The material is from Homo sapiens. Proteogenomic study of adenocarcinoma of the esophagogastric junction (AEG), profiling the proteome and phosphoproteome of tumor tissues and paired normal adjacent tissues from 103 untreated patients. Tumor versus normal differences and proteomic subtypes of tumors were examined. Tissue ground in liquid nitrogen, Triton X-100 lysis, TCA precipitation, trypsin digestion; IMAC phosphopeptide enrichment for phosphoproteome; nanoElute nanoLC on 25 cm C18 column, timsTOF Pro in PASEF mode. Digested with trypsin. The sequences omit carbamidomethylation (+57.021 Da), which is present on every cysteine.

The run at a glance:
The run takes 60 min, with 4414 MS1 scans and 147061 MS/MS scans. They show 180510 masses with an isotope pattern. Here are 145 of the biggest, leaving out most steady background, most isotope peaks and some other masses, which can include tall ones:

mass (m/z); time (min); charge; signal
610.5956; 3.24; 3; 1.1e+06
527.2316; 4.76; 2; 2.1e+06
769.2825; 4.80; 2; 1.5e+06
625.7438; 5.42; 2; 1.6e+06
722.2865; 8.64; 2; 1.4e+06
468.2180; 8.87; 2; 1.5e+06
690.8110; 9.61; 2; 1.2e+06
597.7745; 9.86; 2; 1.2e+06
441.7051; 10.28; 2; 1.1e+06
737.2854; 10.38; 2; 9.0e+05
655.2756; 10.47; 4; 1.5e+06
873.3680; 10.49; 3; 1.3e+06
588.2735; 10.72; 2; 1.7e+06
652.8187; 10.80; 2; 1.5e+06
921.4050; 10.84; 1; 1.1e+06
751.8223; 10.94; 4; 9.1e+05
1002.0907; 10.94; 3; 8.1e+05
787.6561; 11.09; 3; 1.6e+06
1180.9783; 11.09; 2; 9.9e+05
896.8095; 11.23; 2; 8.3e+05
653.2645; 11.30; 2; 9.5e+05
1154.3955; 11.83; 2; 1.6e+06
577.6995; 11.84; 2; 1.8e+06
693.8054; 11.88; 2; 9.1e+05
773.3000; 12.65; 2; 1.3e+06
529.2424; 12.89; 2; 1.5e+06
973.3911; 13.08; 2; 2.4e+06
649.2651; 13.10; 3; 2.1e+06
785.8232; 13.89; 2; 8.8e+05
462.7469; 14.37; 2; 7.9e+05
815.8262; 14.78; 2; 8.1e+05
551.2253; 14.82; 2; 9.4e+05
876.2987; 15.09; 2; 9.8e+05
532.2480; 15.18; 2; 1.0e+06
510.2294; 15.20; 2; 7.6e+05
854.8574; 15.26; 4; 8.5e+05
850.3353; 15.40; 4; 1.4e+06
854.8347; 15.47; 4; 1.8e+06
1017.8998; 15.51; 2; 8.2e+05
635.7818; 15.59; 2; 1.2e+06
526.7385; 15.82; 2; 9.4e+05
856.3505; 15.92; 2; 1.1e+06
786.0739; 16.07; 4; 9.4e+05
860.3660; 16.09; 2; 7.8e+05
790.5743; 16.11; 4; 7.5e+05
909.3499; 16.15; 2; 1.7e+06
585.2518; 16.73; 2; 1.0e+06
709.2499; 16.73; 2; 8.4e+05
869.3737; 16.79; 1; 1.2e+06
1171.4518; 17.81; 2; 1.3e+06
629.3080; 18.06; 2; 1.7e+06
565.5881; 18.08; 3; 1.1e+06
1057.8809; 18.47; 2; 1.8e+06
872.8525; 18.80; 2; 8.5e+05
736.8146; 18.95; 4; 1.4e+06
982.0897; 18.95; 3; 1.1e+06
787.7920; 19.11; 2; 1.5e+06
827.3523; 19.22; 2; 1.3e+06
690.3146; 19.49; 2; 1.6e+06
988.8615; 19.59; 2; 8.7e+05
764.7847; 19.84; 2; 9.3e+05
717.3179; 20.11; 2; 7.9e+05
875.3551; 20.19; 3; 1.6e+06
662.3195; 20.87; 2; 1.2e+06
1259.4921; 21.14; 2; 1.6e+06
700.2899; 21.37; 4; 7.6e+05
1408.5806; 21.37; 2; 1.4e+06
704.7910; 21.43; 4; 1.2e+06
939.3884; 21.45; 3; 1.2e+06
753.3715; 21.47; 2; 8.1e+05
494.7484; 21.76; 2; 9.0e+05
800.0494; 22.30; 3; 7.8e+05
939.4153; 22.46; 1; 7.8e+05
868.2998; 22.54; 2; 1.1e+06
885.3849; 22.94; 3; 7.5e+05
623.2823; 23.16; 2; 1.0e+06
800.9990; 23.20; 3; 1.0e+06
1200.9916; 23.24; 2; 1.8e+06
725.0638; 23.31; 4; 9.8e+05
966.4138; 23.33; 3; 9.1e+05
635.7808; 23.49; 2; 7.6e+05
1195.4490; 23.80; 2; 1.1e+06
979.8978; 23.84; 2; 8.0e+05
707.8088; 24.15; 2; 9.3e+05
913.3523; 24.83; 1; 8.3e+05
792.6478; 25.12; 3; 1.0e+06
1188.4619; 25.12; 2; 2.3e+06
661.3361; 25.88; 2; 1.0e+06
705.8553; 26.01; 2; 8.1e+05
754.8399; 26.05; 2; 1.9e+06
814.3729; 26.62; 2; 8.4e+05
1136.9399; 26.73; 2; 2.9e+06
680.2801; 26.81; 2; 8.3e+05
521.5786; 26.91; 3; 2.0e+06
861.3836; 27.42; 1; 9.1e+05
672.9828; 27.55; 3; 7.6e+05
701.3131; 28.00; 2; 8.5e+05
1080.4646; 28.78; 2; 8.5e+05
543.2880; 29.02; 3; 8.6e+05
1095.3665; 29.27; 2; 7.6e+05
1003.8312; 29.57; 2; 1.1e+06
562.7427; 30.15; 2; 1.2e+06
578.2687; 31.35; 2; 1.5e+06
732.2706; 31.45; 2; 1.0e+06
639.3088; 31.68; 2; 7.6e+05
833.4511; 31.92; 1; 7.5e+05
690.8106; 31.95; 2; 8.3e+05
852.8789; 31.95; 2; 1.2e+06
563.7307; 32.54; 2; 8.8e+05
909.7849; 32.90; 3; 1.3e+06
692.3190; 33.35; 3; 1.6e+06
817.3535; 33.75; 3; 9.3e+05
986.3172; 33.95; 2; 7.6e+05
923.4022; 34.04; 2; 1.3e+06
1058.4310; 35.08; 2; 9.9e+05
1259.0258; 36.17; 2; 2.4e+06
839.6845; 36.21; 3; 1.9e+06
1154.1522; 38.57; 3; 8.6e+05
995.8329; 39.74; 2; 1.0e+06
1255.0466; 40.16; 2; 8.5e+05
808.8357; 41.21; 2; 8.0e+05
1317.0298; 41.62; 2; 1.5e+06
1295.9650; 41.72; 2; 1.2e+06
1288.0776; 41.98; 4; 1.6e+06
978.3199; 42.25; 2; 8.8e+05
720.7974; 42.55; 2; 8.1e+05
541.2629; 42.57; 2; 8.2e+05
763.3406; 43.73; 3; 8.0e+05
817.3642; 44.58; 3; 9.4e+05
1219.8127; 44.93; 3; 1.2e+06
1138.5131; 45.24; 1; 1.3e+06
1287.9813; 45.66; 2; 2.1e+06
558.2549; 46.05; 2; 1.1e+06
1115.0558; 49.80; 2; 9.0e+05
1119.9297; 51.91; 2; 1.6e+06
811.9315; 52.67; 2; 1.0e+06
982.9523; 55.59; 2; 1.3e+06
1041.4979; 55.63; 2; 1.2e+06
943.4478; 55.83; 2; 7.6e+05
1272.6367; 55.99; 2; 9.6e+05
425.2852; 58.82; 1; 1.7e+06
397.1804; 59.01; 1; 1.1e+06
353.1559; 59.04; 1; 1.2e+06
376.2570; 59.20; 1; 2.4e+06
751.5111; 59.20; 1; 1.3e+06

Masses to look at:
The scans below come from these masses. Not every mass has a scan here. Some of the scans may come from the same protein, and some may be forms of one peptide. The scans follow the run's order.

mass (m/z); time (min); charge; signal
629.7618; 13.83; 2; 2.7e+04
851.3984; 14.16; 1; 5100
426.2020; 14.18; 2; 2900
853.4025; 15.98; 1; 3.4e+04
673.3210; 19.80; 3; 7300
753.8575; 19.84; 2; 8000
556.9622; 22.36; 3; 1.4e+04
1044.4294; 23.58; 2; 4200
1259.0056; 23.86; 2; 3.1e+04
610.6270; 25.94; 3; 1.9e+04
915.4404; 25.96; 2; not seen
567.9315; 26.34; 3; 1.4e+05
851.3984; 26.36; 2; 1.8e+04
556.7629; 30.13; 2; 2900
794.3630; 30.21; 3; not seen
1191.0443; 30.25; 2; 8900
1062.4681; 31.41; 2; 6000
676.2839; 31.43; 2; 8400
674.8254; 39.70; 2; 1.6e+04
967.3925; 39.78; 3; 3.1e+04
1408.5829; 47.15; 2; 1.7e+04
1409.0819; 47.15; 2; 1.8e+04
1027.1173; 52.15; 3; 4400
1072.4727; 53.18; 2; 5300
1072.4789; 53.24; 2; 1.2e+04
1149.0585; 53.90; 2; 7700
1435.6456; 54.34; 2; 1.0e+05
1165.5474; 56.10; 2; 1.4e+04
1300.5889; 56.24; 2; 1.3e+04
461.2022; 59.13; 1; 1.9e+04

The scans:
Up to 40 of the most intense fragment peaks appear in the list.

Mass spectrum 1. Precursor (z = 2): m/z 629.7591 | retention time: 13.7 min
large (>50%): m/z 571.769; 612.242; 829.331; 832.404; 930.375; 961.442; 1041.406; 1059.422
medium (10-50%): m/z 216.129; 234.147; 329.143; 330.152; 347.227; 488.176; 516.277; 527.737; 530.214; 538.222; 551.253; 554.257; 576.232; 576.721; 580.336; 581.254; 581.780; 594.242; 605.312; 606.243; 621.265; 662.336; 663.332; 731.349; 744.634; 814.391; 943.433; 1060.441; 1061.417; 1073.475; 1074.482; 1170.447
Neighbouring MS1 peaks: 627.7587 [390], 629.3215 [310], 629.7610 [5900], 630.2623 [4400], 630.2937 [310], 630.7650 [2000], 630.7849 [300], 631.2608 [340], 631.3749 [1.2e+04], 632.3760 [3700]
Putative peptide: AQETS(ph)GEEISK
Probability: 99%
Other candidates: none found
Peak identities:
| m/z | ion |
|---|---|
| 832.404 | y8-98 |
| 1059.422 | y9 |
| 930.375 | y8 |
| 1041.406 | y9-18 |
| 961.442 | y9-98 |
| 829.331 | y7 |
| 234.147 | y2 |
| 594.242 | y10^2 |
| 662.336 | y6 |
| 329.143 | b3 |
| 530.214 | y9^2 |
| 347.227 | y3 |
| 1170.447 | y10-17 |
| 731.349 | y7-98 |
| 605.312 | y5 |

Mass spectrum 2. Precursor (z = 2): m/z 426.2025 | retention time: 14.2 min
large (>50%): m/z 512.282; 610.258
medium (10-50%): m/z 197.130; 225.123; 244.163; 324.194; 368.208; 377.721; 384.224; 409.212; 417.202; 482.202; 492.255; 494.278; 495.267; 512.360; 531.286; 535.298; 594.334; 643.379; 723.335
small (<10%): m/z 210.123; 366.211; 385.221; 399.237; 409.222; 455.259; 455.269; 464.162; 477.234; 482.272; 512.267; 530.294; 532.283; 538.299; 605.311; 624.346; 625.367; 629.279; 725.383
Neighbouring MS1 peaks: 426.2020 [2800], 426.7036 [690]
Putative peptide: QLGAGT(ph)PK
Probability: 99%
Other candidates: none found
Peak identities:
| m/z | ion |
|---|---|
| 610.258 | y6 |
| 512.282 | y6-98 |
| 723.335 | y7 |
| 417.202 | prec-18^2 |
| 244.163 | y2 |
| 482.202 | y4 |
| 384.224 | y4-98 |
| 225.123 | b2-17 |
| 625.367 | y7-98 |
| 455.259 | y5-98 |
| 409.222 | b5-18 |

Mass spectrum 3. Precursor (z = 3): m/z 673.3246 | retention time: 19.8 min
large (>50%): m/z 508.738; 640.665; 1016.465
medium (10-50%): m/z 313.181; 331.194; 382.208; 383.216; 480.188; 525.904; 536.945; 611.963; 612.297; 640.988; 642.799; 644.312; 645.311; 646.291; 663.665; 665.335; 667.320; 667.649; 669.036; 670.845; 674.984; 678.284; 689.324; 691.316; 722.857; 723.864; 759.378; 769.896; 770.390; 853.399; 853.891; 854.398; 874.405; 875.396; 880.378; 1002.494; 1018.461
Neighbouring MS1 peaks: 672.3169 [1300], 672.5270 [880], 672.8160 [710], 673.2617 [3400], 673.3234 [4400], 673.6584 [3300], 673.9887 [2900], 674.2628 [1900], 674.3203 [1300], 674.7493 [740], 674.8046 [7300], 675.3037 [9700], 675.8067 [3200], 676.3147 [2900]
Putative peptide: SPKS(ph)PTPVKPTEPCTPSK
Probability: 80%
Other candidates: S(ph)PKSPTPVKPTEPCTPSK 10%
The peaks do not settle the modification site.
Peak identities, taking the likeliest candidate:
| m/z | ion |
|---|---|
| 640.665 | prec-98^3 |
| 508.738 | y9^2 |
| 1016.465 | y9 |
| 667.649 | prec-17^3 |
| 689.324 | y6 |
| 612.297 | y16^3 iso1 |
| 874.405 | b8 |
| 667.320 | prec-18^3 |
| 382.208 | b4-98 |
| 480.188 | b4 |
| 611.963 | y16^3 |
| 670.845 | y12^2 |
| 678.284 | b6 |
| 331.194 | y3 |
| 1002.494 | b9 |
| 644.312 | y17^3 |
| 769.896 | y14^2 |
| 665.335 | b12^2 |
| 853.399 | y15^2 |

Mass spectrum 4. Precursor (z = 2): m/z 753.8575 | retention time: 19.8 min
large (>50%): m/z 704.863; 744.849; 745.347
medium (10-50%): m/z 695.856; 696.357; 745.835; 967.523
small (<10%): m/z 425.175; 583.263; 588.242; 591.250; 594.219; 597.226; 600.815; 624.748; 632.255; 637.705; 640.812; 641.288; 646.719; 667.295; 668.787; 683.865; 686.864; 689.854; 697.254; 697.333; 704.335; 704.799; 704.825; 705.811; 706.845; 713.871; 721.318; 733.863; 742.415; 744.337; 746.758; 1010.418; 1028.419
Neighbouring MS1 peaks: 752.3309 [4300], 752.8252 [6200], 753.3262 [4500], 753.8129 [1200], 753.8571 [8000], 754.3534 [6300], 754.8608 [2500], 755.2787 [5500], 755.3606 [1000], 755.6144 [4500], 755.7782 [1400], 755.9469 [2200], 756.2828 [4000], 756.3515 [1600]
Putative peptide: ESRS(ph)PQQSAALPR
Probability: 55%
Other candidates: ES(ph)RSPQQSAALPR 5%; anything else 40%
The peaks do not settle the modification site.
Peak identities, taking the likeliest candidate:
| m/z | ion |
|---|---|
| 745.347 | prec-17^2 |
| 744.849 | prec-18^2 |
| 704.863 | prec-98^2 |
| 967.523 | y9 |
| 742.415 | y7 |

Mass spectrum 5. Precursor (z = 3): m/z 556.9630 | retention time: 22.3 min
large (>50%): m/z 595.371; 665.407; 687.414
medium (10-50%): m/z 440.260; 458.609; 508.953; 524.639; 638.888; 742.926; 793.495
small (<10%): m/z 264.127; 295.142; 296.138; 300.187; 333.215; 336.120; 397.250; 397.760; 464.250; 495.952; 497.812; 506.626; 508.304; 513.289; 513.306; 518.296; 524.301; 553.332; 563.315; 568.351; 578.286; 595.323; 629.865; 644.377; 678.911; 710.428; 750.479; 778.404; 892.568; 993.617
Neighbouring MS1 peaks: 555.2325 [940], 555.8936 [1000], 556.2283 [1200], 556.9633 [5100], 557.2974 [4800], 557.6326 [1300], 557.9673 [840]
Putative peptide: S(ph)QPSPVTVKPKPPAR
Probability: 99%
Other candidates: none found
Peak identities:
| m/z | ion |
|---|---|
| 687.414 | y13^2 |
| 595.371 | y11^2 |
| 665.407 | y6 |
| 638.888 | y12^2 |
| 793.495 | y7 |
| 440.260 | y4 |
| 742.926 | y14-17^2 |
| 458.609 | y13^3 |
| 524.639 | prec-98^3 iso1 |
| 524.301 | prec-98^3 |
| 892.568 | y8 |
| 993.617 | y9 |
| 295.142 | b3-98 |
| 778.404 | b8-98 |
| 397.250 | y7^2 |
| 568.351 | y5 |
| 578.286 | b6-98 |

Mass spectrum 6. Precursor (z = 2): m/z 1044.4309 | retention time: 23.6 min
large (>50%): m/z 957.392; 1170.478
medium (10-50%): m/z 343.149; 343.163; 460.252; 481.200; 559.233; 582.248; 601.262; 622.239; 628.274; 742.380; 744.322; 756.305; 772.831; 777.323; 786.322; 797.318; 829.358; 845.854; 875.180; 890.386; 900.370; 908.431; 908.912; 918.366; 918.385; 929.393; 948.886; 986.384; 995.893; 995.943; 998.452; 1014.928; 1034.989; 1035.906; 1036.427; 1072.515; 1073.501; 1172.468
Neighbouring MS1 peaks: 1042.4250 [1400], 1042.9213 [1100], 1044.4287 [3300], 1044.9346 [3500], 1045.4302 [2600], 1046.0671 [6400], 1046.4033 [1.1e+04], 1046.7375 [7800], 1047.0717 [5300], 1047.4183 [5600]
Putative peptide: SSPASSQEGSPSGDQQFS(ph)PK
Probability: 90%
Other candidates: none found
Peak identities:
| m/z | ion |
|---|---|
| 957.392 | y18^2 |
| 1170.478 | y10 |
| 343.163 | b4 |
| 948.886 | y18-17^2 |
| 900.370 | b10-18 |
| 890.386 | a10 |
| 777.323 | y14-18^2 |
| 786.322 | y14^2 |
| 1035.906 | prec-17^2 |
| 460.252 | y4-98 |
| 756.305 | b8-18 |
| 1072.515 | y10-98 |
| 986.384 | y8 |
| 797.318 | y6-17 |
| 918.385 | b10 |
| 929.393 | y7 |

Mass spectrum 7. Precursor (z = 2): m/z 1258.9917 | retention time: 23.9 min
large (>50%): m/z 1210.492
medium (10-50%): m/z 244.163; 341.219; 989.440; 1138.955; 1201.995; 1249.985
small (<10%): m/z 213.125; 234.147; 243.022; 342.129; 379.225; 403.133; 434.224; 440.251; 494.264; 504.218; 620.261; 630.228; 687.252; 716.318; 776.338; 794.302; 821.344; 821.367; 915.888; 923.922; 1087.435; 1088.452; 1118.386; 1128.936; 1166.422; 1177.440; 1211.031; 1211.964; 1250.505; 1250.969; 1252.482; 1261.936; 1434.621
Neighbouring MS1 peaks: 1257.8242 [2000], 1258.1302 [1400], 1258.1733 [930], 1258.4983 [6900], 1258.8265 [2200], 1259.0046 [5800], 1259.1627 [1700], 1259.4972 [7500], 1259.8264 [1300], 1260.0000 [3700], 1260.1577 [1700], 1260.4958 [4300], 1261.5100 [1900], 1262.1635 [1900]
Putative peptide: QDTSSEGVSNVEDQNDSDST(ph)PPK picked at isotope +1
Probability: 20%
Other candidates: QDTSSEGVSNVEDQNDSDS(ph)TPPK picked at isotope +1 10%; QDTSSEGVSNVEDQNDS(ph)DSTPPK picked at isotope +1 10%; anything else 60%
The peaks do not settle the modification site.
Peak identities, taking the likeliest candidate:
| m/z | ion |
|---|---|
| 244.163 | y2 |
| 341.219 | y3 |
| 1249.985 | prec-17^2 |
| 1087.435 | b11-17 |
| 630.228 | b6-18 |
| 687.252 | b7-18 |
| 794.302 | y7-17 |
| 504.218 | y4-18 |

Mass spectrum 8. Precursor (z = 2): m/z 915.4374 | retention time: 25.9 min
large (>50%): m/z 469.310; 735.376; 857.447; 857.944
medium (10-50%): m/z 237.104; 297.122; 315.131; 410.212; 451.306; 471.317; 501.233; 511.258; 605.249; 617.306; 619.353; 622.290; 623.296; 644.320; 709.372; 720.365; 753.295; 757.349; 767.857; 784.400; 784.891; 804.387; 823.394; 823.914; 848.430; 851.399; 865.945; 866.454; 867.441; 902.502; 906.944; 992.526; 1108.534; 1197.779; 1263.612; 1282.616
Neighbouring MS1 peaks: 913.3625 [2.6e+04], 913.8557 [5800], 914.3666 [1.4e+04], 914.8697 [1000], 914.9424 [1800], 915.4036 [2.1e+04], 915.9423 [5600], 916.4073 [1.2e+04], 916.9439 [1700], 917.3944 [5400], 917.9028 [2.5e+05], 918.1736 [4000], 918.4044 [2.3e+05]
Putative peptide: LGEHGQLDGLSSS(ph)PPKK
Probability: 40%
Other candidates: ET(ph)SRNPLSRAASFASR 20%; anything else 40%
More than one peptide fits the precursor and some of the fragments.
Peak identities, taking the likeliest candidate:
| m/z | ion |
|---|---|
| 469.310 | y4 |
| 735.376 | b7 |
| 866.454 | prec-98^2 |
| 906.944 | prec-17^2 |
| 451.306 | y4-18 |
| 1263.612 | b13-98 |
| 757.349 | y14-17^2 |
| 622.290 | b6 |

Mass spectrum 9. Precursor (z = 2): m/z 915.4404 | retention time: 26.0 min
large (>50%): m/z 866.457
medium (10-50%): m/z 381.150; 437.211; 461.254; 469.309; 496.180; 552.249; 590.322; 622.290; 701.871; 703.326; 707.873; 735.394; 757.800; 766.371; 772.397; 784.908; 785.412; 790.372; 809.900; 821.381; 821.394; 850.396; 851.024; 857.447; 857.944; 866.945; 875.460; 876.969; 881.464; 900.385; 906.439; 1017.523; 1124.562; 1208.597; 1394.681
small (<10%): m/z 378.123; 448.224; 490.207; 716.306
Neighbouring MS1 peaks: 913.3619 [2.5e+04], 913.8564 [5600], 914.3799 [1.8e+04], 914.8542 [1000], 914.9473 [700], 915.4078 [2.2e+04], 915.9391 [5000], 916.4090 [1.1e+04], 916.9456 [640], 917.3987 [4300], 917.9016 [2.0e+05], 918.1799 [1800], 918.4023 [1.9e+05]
Putative peptide: LGEHGQLDGLSSS(ph)PPKK
Probability: 70%
Other candidates: LGEHGQLDGLS(ph)SSPPKK 15%; LGEHGQLDGLSS(ph)SPPKK 5%
The peaks do not settle the modification site.
Peak identities, taking the likeliest candidate:
| m/z | ion |
|---|---|
| 469.309 | y4 |
| 906.439 | prec-18^2 |
| 850.396 | b8 |
| 437.211 | b4 |
| 821.381 | y15-18^2 |
| 622.290 | b6 |
| 809.900 | y16-98^2 |
| 381.150 | internal GEHG |

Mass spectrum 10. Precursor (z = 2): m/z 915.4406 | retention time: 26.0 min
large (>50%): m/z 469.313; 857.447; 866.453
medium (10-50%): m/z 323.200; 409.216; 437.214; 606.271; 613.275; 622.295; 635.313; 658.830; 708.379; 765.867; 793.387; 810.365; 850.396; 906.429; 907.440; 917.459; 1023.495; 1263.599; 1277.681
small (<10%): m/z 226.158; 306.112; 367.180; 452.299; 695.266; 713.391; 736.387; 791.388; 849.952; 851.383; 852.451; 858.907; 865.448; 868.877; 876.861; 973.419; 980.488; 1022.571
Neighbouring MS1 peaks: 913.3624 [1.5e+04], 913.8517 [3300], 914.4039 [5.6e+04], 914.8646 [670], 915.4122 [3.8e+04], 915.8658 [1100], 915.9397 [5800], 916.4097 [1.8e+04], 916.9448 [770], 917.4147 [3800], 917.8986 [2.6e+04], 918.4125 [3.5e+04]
Putative peptide: LGEHGQLDGLSSS(ph)PPKK
Probability: 90%
Other candidates: LGEHGQLDGLS(ph)SSPPKK 5%
The peaks do not settle the modification site.
Peak identities, taking the likeliest candidate:
| m/z | ion |
|---|---|
| 469.313 | y4 |
| 866.453 | prec-98^2 |
| 1263.599 | b13-98 |
| 622.295 | b6 |
| 907.440 | b9 |
| 765.867 | y14^2 |
| 409.216 | a4 |
| 810.365 | y7 |
| 437.214 | b4 |
| 793.387 | b16-98^2 |
| 850.396 | b8 |
| 906.429 | prec-18^2 |
| 980.488 | y9 |
| 858.907 | y16^2 |

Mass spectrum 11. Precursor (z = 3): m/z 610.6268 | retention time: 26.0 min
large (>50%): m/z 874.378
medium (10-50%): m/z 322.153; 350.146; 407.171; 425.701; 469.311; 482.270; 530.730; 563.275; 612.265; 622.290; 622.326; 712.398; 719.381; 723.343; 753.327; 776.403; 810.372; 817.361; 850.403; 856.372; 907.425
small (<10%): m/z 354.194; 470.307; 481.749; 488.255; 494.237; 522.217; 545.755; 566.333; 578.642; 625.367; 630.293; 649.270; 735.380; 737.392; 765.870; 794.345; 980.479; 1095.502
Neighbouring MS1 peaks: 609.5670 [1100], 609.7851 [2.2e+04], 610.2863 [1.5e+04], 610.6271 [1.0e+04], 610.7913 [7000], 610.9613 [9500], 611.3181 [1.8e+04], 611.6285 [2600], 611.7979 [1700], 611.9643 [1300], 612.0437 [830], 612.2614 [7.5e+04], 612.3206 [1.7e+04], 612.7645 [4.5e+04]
Same neutral mass as scan 10, in a different charge state and at about the same time. Shared peaks include scan 10's b6, b8, b9, y4, y7, y9 and y14^2.
Putative peptide: LGEHGQLDGLSSS(ph)PPKK
Probability: 90%
Other candidates: LGEHGQLDGLSS(ph)SPPKK 10%
The peaks do not settle the modification site.
Peak identities, taking the likeliest candidate:
| m/z | ion |
|---|---|
| 907.425 | b9 |
| 810.372 | y7 |
| 469.311 | y4 |
| 723.343 | y6 |
| 712.398 | y7-98 |
| 622.290 | b6 |
| 850.403 | b8 |
| 425.701 | b8^2 |
| 980.479 | y9 |
| 625.367 | y6-98 |
| 735.380 | b7 |
| 1095.502 | y10 |
| 494.237 | b5 |
| 545.755 | b11-17^2 |
| 765.870 | y14^2 |

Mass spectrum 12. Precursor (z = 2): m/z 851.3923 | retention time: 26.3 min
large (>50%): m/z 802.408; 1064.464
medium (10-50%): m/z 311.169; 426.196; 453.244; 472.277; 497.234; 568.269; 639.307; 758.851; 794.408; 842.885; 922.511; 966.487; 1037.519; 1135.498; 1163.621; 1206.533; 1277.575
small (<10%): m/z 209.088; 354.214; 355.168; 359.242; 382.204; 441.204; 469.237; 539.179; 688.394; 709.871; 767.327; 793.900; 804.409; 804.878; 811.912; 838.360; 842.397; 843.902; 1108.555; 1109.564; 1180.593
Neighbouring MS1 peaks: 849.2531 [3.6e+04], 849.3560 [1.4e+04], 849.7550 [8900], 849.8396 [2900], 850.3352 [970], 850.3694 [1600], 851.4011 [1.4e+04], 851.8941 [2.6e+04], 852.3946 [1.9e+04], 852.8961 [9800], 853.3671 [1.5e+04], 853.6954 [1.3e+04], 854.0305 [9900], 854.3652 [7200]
Putative peptide: KNS(ph)EPGSPHSLEALR
Probability: 90%
Other candidates: none found
Peak identities:
| m/z | ion |
|---|---|
| 802.408 | prec-98^2 |
| 1163.621 | y11 |
| 842.885 | prec-17^2 |
| 453.244 | y8-17^2 |
| 922.511 | y8 |
| 441.204 | b4-98 |
| 842.397 | prec-18^2 |
| 688.394 | y6 |
| 539.179 | b4 |
| 359.242 | y3 |

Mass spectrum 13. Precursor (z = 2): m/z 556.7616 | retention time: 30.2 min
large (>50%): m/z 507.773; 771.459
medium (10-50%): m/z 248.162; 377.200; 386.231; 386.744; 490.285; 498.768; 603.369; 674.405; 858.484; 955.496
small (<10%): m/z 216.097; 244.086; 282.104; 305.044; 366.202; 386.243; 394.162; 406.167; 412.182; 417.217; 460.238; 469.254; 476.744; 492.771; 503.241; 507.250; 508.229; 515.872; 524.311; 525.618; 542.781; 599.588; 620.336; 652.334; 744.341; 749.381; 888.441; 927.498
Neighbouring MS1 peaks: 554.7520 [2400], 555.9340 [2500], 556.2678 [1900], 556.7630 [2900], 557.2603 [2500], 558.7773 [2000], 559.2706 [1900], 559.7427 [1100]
Putative peptide: S(ph)SSPALIETK
Probability: 50%
Other candidates: SS(ph)SPALIETK 35%; SSS(ph)PALIETK 15%
The peaks do not settle the modification site.
Peak identities, taking the likeliest candidate:
| m/z | ion |
|---|---|
| 507.773 | prec-98^2 |
| 771.459 | y7 |
| 386.231 | y7^2 |
| 674.405 | y6 |
| 603.369 | y5 |
| 490.285 | y4 |
| 858.484 | y8 |
| 248.162 | y2 |
| 377.200 | y3 |
| 412.182 | b5-98 |
| 927.498 | y9-18 |

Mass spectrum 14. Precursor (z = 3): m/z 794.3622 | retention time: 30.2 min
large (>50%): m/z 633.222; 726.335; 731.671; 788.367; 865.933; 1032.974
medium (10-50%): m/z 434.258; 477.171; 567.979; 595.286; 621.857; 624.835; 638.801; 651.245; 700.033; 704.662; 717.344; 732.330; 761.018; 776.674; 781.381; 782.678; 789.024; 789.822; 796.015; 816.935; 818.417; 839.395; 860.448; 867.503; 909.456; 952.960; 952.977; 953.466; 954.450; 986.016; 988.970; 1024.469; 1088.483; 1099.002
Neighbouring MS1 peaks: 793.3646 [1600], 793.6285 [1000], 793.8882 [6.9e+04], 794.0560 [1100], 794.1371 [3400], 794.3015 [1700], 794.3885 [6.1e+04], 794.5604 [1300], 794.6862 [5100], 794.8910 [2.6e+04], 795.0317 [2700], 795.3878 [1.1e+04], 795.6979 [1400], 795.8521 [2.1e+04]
Putative peptide: TSQCSSPSLSASPGS(ph)PTRPQIR
Probability: 55%
Other candidates: TSQCSSPSLSAS(ph)PGSPTRPQIR 30%; anything else 15%
The peaks do not settle the modification site.
Peak identities, taking the likeliest candidate:
| m/z | ion |
|---|---|
| 865.933 | y16^2 |
| 1032.974 | y19^2 |
| 731.671 | y20^3 |
| 633.222 | b6-18 |
| 788.367 | prec-18^3 |
| 909.456 | y17^2 |
| 717.344 | y13^2 |
| 477.171 | b4 |
| 953.466 | y18^2 iso1 |
| 434.258 | y7^2 |
| 816.935 | y16-98^2 |
| 1024.469 | y19-17^2 |
| 651.245 | b6 |
| 624.835 | y12-98^2 |
| 952.960 | y18^2 |
| 860.448 | y17-98^2 |
| 867.503 | y7 |
| 1088.483 | b11-18 |

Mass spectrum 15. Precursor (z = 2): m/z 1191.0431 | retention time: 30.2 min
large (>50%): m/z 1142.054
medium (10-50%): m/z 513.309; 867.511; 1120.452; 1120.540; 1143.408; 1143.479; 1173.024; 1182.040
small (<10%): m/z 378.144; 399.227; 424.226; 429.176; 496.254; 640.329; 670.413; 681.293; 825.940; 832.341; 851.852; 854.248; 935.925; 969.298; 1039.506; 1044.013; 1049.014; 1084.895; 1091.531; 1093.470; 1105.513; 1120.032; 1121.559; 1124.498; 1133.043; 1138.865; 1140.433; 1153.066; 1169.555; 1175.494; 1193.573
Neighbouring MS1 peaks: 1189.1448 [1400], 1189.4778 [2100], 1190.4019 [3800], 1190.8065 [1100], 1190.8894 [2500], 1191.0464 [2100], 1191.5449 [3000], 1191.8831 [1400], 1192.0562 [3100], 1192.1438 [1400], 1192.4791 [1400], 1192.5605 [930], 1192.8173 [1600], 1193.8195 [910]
Putative peptide: TSQCSSPSLSASPGS(ph)PTRPQIR
Probability: 25%
Other candidates: TSQCSS(ph)PSLSASPGSPTRPQIR 10%; TSQCSSPSLSAS(ph)PGSPTRPQIR 10%; anything else 55%
The peaks do not settle the modification site.
Peak identities, taking the likeliest candidate:
| m/z | ion |
|---|---|
| 1142.054 | prec-98^2 |
| 513.309 | y4 |
| 867.511 | y7 |
| 1182.040 | prec-18^2 |
| 1175.494 | b12-18 |
| 399.227 | y3-17 |
| 1091.531 | y9 |

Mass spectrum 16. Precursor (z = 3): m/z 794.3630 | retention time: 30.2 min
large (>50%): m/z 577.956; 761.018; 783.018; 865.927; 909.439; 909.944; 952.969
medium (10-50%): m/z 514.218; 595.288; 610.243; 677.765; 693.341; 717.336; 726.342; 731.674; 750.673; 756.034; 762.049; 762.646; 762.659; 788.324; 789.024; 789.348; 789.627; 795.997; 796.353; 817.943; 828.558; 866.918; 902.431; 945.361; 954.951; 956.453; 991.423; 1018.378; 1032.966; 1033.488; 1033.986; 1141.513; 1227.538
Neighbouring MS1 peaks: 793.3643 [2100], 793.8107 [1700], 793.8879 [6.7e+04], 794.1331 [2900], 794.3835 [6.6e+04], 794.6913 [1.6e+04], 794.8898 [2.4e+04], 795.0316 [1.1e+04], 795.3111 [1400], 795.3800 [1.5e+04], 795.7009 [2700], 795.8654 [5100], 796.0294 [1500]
Putative peptide: TSQCSSPSLSASPGS(ph)PTRPQIR
Probability: 30%
Other candidates: TSQCSSPSLSAS(ph)PGSPTRPQIR 20%; TSQCSSPSLSASPGSPT(ph)RPQIR 5%; anything else 45%
The peaks do not settle the modification site.
Peak identities, taking the likeliest candidate:
| m/z | ion |
|---|---|
| 865.927 | y16^2 |
| 909.944 | y17^2 iso1 |
| 952.969 | y18^2 |
| 909.439 | y17^2 |
| 717.336 | y13^2 |
| 1032.966 | y19^2 |

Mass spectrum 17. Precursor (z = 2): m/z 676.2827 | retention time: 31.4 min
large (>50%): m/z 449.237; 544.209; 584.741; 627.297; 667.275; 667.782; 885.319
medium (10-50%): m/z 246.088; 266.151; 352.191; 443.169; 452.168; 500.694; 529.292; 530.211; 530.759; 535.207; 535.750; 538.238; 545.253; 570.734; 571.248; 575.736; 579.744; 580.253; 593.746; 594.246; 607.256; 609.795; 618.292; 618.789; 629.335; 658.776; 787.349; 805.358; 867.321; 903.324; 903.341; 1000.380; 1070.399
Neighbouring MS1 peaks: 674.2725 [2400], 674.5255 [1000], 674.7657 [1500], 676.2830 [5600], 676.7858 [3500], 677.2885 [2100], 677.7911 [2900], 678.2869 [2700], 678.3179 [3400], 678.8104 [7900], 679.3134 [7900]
Putative peptide: ERDHS(ph)PTPSVF
Probability: 99%
Other candidates: none found
Peak identities:
| m/z | ion |
|---|---|
| 627.297 | prec-98^2 |
| 667.782 | prec-18^2 iso1 |
| 584.741 | b10-18^2 |
| 544.209 | b9^2 |
| 885.319 | b7-18 |
| 449.237 | y4 |
| 667.275 | prec-18^2 |
| 535.207 | b9-18^2 |
| 607.256 | b5-98 |
| 443.169 | b7-18^2 |
| 1070.399 | b9-17 |
| 500.694 | b8^2 |
| 805.358 | b7-98 |
| 629.335 | y6-18 |
| 903.341 | b7 |
| 593.746 | b10^2 |
| 538.238 | b4 |
| 352.191 | y3 |
| 452.168 | b7^2 |
| 1000.380 | b8 |

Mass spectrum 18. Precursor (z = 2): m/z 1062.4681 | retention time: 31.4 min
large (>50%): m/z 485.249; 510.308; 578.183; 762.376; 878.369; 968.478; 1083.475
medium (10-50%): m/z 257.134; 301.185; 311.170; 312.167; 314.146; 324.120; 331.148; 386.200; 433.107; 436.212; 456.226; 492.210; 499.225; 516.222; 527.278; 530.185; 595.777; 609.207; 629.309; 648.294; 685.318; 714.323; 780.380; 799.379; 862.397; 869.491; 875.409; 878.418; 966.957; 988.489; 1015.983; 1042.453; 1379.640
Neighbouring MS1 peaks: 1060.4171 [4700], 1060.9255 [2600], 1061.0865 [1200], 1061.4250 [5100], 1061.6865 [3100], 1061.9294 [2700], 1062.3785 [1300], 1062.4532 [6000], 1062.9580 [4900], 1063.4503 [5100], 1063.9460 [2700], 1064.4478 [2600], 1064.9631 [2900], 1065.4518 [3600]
Putative peptide: MQAGQISVQSSEPSS(ph)PEPGK
Probability: 75%
Other candidates: MQAGQISVQSSEPS(ph)SPEPGK 15%
The peaks do not settle the modification site.
Peak identities, taking the likeliest candidate:
| m/z | ion |
|---|---|
| 878.369 | y8 |
| 1083.475 | y11-98 |
| 578.183 | internal PSS(ph)PE |
| 780.380 | y8-98 |
| 301.185 | y3 |
| 629.309 | b6 |
| 516.222 | b5 |
| 331.148 | b3 |
| 527.278 | y5 |

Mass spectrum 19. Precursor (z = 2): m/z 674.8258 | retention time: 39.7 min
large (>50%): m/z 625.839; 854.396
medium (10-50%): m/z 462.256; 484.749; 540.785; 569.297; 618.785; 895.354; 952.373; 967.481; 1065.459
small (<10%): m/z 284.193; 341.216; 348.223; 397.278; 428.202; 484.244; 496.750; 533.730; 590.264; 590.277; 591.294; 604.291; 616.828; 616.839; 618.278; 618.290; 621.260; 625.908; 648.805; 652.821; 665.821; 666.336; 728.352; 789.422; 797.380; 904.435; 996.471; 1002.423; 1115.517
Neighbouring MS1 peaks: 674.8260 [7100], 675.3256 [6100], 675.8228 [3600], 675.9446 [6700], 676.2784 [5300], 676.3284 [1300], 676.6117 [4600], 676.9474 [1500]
Putative peptide: LGILGS(ph)HEDLSK
Probability: 99%
Other candidates: none found
Peak identities:
| m/z | ion |
|---|---|
| 625.839 | prec-98^2 |
| 854.396 | y8-98 |
| 952.373 | y8 |
| 967.481 | y9-98 |
| 569.297 | y11-98^2 |
| 895.354 | y7 |
| 462.256 | y4 |
| 540.785 | y10-98^2 |
| 484.749 | y9-98^2 iso1 |
| 1065.459 | y9 |
| 1115.517 | b10 |
| 728.352 | y6 |
| 665.821 | prec-18^2 |
| 618.290 | y11^2 |
| 484.244 | y9-98^2 |
| 284.193 | b3 |
| 397.278 | b4 |
| 1002.423 | b9 |
| 797.380 | y7-98 |
| 341.216 | internal GILG |
| 591.294 | y5 |
| 904.435 | b9-98 |
| 789.422 | b8-98 |

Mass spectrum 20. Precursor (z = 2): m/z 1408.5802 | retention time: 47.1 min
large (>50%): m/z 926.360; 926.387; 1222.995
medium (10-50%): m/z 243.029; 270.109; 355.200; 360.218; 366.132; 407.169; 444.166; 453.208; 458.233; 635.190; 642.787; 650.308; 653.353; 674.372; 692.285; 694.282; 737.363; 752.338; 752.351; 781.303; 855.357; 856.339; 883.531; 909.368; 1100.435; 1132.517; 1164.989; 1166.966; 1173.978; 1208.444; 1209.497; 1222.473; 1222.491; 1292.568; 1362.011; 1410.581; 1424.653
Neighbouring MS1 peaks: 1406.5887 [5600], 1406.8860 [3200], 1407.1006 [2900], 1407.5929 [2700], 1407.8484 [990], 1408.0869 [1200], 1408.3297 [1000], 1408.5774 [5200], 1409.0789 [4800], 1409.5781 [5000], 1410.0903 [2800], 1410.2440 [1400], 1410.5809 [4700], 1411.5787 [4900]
Putative peptide: LATSPSQS(ph)ELQQDDFYAYDEDGTR
Probability: 25%
Other candidates: LATSPSQSELQQDDFY(ph)AYDEDGTR 15%; LATS(ph)PSQSELQQDDFYAYDEDGTR 10%; LATSPS(ph)QSELQQDDFYAYDEDGTR 10%; anything else 40%
The peaks do not settle the modification site.
Peak identities, taking the likeliest candidate:
| m/z | ion |
|---|---|
| 926.387 | y8 |
| 855.357 | y7 |
| 692.285 | y6 |
| 1222.473 | y20^2 |
| 1173.978 | y19^2 |
| 909.368 | y8-17 |
| 355.200 | b4-18 |

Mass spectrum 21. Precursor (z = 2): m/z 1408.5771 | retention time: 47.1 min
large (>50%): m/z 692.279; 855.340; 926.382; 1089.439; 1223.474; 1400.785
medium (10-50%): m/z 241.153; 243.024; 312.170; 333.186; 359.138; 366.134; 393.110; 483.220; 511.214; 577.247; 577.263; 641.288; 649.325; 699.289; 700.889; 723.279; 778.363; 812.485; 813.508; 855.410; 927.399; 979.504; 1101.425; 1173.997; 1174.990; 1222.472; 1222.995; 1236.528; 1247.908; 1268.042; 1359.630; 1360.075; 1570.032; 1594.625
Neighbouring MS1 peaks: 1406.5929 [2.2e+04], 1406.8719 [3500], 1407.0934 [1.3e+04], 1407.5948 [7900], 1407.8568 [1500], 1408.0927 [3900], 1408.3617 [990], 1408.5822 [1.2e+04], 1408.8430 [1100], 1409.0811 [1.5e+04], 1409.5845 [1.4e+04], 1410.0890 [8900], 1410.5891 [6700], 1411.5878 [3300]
Putative peptide: LATSPSQS(ph)ELQQDDFYAYDEDGTR
Probability: 40%
Other candidates: LATSPS(ph)QSELQQDDFYAYDEDGTR 25%; LATS(ph)PSQSELQQDDFYAYDEDGTR 20%; anything else 15%
The peaks do not settle the modification site.
Peak identities, taking the likeliest candidate:
| m/z | ion |
|---|---|
| 926.382 | y8 |
| 1089.439 | y9 |
| 692.279 | y6 |
| 855.340 | y7 |
| 333.186 | y3 |
| 1222.472 | y20^2 |
| 1236.528 | y10 |
| 1594.625 | y13 |
| 577.263 | y5 |

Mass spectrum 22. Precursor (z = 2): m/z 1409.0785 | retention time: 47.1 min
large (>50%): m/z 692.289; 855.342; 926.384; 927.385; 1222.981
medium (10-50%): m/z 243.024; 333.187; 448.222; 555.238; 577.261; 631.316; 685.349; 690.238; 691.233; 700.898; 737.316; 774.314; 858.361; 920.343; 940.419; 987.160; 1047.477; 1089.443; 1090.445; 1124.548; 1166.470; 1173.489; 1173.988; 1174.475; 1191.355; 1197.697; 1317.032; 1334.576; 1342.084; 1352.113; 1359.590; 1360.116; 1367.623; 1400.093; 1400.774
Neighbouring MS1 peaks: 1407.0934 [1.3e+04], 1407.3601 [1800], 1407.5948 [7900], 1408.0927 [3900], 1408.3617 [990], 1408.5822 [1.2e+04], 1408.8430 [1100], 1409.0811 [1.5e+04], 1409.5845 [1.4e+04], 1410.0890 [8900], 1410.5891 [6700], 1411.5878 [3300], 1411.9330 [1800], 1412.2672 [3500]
Putative peptide: LATSPSQS(ph)ELQQDDFYAYDEDGTR picked at isotope +1
Probability: 60%
Other candidates: LATSPS(ph)QSELQQDDFYAYDEDGTR picked at isotope +1 15%; LATS(ph)PSQSELQQDDFYAYDEDGTR picked at isotope +1 5%; anything else 20%
The peaks do not settle the modification site.
Peak identities, taking the likeliest candidate:
| m/z | ion |
|---|---|
| 855.342 | y7 |
| 927.385 | y8 iso1 |
| 692.289 | y6 |
| 926.384 | y8 |
| 1173.988 | y20-98^2 iso1 |
| 448.222 | y4 |
| 1090.445 | y9 iso1 |
| 1089.443 | y9 |
| 333.187 | y3 |
| 1359.590 | prec-98^2 |
| 577.261 | y5 |
| 685.349 | b7 |
| 1400.093 | prec-17^2 |
| 1124.548 | b11-98 |
| 1367.623 | b13-98 |
| 1173.489 | y20-98^2 |

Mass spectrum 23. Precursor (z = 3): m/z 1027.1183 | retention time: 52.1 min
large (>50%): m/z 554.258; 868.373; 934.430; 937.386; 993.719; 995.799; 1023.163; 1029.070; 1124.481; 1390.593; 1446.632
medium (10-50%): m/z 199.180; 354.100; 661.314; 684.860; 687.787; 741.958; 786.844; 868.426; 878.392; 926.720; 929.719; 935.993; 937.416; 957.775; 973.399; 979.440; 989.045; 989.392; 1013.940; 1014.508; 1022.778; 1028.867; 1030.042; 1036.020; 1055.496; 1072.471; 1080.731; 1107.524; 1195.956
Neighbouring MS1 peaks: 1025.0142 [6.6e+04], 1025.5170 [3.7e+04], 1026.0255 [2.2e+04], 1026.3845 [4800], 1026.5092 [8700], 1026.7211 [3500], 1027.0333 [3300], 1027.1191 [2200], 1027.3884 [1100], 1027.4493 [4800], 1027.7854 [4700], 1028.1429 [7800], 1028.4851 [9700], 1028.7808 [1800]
Putative peptide: RDPSSNDINGGMEPTPSTVSTPS(ph)PSADLLG
Probability: 30%
Other candidates: RDPSSNDINGGMEPTPSTVST(ph)PSPSADLLG 5%; anything else 65%
The peaks do not settle the modification site.
Peak identities, taking the likeliest candidate:
| m/z | ion |
|---|---|
| 868.373 | b8-17 |
| 1124.481 | y11 |
| 1072.471 | b21^2 |
| 878.392 | b17^2 |

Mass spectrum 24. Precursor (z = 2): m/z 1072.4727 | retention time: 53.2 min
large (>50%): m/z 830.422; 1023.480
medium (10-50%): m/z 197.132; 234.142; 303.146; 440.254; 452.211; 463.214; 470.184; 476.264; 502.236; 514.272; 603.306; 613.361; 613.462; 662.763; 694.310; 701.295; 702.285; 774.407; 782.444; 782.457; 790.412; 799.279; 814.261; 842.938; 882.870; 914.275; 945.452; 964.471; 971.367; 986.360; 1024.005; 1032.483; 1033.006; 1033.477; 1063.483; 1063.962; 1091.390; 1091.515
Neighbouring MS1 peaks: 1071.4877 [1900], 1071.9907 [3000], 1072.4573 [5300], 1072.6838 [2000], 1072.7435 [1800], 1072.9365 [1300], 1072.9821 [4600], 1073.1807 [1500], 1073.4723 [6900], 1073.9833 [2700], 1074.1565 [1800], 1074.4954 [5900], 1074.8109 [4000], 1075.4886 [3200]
Putative peptide: RWSS(ph)SDWTLDPQELESK
Probability: 30%
Other candidates: RWSSS(ph)DWTLDPQELESK 30%; RWS(ph)SSDWTLDPQELESK 25%
The peaks do not settle the modification site.
Peak identities, taking the likeliest candidate:
| m/z | ion |
|---|---|
| 1023.480 | prec-98^2 |
| 830.422 | y7 |
| 476.264 | y4 |
| 234.142 | y2 |
| 799.279 | b6 |
| 882.870 | b14-17^2 |
| 701.295 | b6-98 |
| 1063.483 | prec-18^2 |
| 1063.962 | prec-17^2 |
| 945.452 | y8 |
| 470.184 | internal DPQE |

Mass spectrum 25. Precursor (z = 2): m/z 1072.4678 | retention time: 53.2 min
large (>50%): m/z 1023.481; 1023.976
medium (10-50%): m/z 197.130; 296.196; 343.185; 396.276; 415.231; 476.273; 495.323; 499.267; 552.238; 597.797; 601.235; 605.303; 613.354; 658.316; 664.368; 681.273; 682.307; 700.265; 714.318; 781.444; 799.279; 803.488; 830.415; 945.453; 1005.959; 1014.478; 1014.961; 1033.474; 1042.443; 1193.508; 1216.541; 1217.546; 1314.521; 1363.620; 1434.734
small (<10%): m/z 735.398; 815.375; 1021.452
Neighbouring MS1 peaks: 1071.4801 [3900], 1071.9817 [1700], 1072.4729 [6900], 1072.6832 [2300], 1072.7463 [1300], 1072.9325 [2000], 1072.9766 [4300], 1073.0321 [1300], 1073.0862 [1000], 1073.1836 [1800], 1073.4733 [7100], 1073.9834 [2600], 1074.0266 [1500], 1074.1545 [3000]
Putative peptide: RWS(ph)SSDWTLDPQELESK
Probability: 30%
Other candidates: RWSSS(ph)DWTLDPQELESK 30%; RWSS(ph)SDWTLDPQELESK 30%
The peaks do not settle the modification site.
Peak identities, taking the likeliest candidate:
| m/z | ion |
|---|---|
| 1023.976 | prec-98^2 iso1 |
| 1023.481 | prec-98^2 |
| 830.415 | y7 |
| 1314.521 | b10 |
| 476.273 | y4 |
| 945.453 | y8 |
| 799.279 | b6 |
| 1217.546 | b10-98 iso1 |
| 605.303 | y5 |
| 1216.541 | b10-98 |
| 343.185 | b2 |

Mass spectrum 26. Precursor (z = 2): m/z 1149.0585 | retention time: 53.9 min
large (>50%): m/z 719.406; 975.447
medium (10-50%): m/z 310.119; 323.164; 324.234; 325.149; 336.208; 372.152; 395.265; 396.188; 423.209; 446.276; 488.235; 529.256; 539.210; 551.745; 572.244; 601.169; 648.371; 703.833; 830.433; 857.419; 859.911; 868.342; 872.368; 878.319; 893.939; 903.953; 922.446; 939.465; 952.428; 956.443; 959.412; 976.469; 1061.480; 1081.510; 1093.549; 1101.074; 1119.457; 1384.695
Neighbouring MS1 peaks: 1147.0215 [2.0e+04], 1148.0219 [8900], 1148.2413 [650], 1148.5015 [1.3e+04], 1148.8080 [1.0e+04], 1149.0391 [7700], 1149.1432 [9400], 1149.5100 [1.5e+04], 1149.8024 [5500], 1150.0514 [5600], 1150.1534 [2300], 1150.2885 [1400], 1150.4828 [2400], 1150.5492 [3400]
Putative peptide: PILAPSGT(ph)PPPTIPPDETFGGR
Probability: 40%
Other candidates: PILAPSGTPPPT(ph)IPPDETFGGR 10%; PILAPS(ph)GTPPPTIPPDETFGGR 5%; anything else 45%
The peaks do not settle the modification site.
Peak identities, taking the likeliest candidate:
| m/z | ion |
|---|---|
| 975.447 | y9 |
| 719.406 | b8-98 |
| 324.234 | b3 |
| 395.265 | b4 |

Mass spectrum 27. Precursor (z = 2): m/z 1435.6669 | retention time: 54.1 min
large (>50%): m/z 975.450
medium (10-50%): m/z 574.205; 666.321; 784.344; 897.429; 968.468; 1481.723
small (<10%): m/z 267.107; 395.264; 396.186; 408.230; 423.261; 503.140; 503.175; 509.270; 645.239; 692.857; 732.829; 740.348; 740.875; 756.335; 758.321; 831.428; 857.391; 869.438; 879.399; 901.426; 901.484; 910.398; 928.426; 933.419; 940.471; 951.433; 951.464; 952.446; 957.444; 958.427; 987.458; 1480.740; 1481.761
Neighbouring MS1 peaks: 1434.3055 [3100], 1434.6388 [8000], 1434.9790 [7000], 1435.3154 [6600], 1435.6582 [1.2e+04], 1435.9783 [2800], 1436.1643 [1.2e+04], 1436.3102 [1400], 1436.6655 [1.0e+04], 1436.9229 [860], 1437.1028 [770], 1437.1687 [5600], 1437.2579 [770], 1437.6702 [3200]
Putative peptide: AGSNEDPILAPSGT(ph)PPPTIPPDETFGGR
Probability: 70%
Other candidates: AGSNEDPILAPS(ph)GTPPPTIPPDETFGGR 20%
The peaks do not settle the modification site.
Peak identities, taking the likeliest candidate:
| m/z | ion |
|---|---|
| 975.450 | y9 |
| 897.429 | b9 |
| 968.468 | b10 |
| 784.344 | b8 |
| 666.321 | y6 |
| 574.205 | b6 |
| 1480.740 | y14 |
| 740.875 | y14^2 |
| 940.471 | a10 |
| 869.438 | a9 |
| 395.264 | internal PILA |
| 957.444 | y9-18 |
| 951.433 | b10-17 |
| 958.427 | y9-17 |
| 987.458 | y19^2 |

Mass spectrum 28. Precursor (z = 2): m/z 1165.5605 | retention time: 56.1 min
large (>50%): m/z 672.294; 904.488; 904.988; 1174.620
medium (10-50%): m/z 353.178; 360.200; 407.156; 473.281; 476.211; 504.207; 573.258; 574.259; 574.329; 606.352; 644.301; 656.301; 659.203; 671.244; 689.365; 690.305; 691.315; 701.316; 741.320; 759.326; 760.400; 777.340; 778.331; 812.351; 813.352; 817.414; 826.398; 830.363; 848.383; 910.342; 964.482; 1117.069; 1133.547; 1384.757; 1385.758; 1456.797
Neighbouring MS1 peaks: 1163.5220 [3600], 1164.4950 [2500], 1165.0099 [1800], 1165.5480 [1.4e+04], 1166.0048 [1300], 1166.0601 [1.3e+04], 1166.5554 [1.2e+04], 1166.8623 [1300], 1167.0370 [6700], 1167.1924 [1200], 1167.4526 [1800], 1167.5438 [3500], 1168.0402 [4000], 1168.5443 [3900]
Putative peptide: EPES(ph)PPASAPIPLFGADTIGQR
Probability: 95%
Other candidates: none found
Peak identities:
| m/z | ion |
|---|---|
| 1174.620 | y11 |
| 904.988 | y18^2 iso1 |
| 904.488 | y18^2 |
| 777.340 | b8-98 |
| 817.414 | y8 |
| 1385.758 | y13 iso1 |
| 574.329 | y5 |
| 1384.757 | y13 |
| 360.200 | y3 |
| 848.383 | b9-98 |
| 964.482 | y9 |
| 473.281 | y4 |
| 689.365 | y6 |
| 690.305 | b7-98 |
| 760.400 | y7 |

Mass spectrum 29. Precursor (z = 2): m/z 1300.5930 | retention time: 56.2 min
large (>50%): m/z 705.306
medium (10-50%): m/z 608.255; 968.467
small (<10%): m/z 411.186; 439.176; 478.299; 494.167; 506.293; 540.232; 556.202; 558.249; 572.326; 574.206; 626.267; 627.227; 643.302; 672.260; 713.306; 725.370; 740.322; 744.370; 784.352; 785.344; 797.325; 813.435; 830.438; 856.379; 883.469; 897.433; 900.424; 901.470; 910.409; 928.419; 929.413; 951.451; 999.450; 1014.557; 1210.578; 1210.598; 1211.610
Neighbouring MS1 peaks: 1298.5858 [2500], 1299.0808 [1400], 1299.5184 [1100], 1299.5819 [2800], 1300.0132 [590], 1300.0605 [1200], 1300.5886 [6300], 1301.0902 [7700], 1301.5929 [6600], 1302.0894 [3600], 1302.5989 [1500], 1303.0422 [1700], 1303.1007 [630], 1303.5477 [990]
Putative peptide: AGSNEDPILAPSGT(ph)PPPTIPPDETF
Probability: 85%
Other candidates: anything else 15%
Peak identities:
| m/z | ion |
|---|---|
| 705.306 | y6 |
| 608.255 | y5 |
| 968.467 | b10 |
| 574.206 | b6 |
| 506.293 | internal PPPTI |
| 897.433 | b9 |
| 1211.610 | y11 iso1 |
| 540.232 | internal PPDET |
| 556.202 | b6-18 |
| 1210.598 | y11 |
| 951.451 | b10-17 |
| 784.352 | b8 |

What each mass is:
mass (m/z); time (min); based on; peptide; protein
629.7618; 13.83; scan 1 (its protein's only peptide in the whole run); AQETS(ph)GEEISK; IGFBP1 (rests on one peptide)
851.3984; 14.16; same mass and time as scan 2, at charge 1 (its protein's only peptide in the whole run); QLGAGT(ph)PK; SEC14L2 (rests on one peptide)
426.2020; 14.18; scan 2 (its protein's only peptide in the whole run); QLGAGT(ph)PK; SEC14L2 (rests on one peptide)
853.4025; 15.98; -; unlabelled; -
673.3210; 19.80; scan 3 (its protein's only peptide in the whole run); SPKS(ph)PTPVKPTEPCTPSK (site uncertain); BCORL1 (rests on one peptide)
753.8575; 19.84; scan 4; ESRS(ph)PQQSAALPR (uncertain); NCAPH2, if the peptide is right
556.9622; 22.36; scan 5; S(ph)QPSPVTVKPKPPAR; TTC28
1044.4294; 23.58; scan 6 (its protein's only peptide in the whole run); SSPASSQEGSPSGDQQFS(ph)PK; PAXIP1 (rests on one peptide)
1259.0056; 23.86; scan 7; QDTSSEGVSNVEDQNDSDST(ph)PPK picked at isotope +1 (only a guess); ZEB1, if the peptide is right
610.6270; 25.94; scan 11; LGEHGQLDGLSSS(ph)PPKK (site uncertain); UBXN7
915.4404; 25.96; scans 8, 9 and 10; LGEHGQLDGLSSS(ph)PPKK (site uncertain); UBXN7
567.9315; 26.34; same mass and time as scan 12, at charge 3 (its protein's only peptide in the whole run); KNS(ph)EPGSPHSLEALR; ACSL5 (rests on one peptide)
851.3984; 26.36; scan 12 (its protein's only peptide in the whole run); KNS(ph)EPGSPHSLEALR; ACSL5 (rests on one peptide)
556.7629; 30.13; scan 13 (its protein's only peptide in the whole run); S(ph)SSPALIETK (site uncertain); ADCY3 (rests on one peptide)
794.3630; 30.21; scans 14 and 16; TSQCSSPSLSASPGS(ph)PTRPQIR (site uncertain); ZEB1
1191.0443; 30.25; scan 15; TSQCSSPSLSASPGS(ph)PTRPQIR (only a guess); ZEB1, if the peptide is right
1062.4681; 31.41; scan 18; MQAGQISVQSSEPSS(ph)PEPGK (site uncertain); ZEB1
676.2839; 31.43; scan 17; ERDHS(ph)PTPSVF; FIP1L1
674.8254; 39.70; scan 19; LGILGS(ph)HEDLSK; TRPC6
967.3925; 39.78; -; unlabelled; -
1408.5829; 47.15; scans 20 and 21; LATSPSQS(ph)ELQQDDFYAYDEDGTR (site uncertain); TRPC6
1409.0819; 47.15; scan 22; LATSPSQS(ph)ELQQDDFYAYDEDGTR picked at isotope +1 (uncertain); TRPC6, if the peptide is right
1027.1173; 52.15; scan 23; RDPSSNDINGGMEPTPSTVSTPS(ph)PSADLLG (only a guess); AP2A1, if the peptide is right
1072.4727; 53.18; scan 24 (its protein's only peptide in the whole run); RWSS(ph)SDWTLDPQELESK (site uncertain); KYAT3 (rests on one peptide)
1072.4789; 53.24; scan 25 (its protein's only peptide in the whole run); RWS(ph)SSDWTLDPQELESK (site uncertain); KYAT3 (rests on one peptide)
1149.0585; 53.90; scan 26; PILAPSGT(ph)PPPTIPPDETFGGR (only a guess); PELP1, if the peptide is right
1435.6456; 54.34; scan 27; AGSNEDPILAPSGT(ph)PPPTIPPDETFGGR (site uncertain); PELP1
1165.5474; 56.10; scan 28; EPES(ph)PPASAPIPLFGADTIGQR; TTC28
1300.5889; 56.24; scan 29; AGSNEDPILAPSGT(ph)PPPTIPPDETF; PELP1
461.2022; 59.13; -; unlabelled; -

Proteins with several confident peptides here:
- Scans 5 and 28: 2 peptides of Tetratricopeptide repeat protein 28 (TTC28, Q96AY4). These scans cover residues 25-46 and 2224-2238 of its 2481 residues.
- Scans 14 and 18: 2 peptides of Zinc finger E-box-binding homeobox 1 (ZEB1, P37275). These scans cover residues 308-329 and 632-651 of its 1124 residues. Scans 7, 15 and 16 may belong here too.
- Scans 19 and 21: 2 peptides of Short transient receptor potential channel 6 (TRPC6, Q9Y210). These scans cover residues 192-215 and 810-821 of its 931 residues. Scans 20 and 22 may belong here too.
- Scans 27 and 29: 2 peptides of Proline-, glutamic acid- and leucine-rich protein 1 (PELP1, Q8IZL8). These scans cover residues 732-759 of its 1130 residues. Scan 26 may belong here too.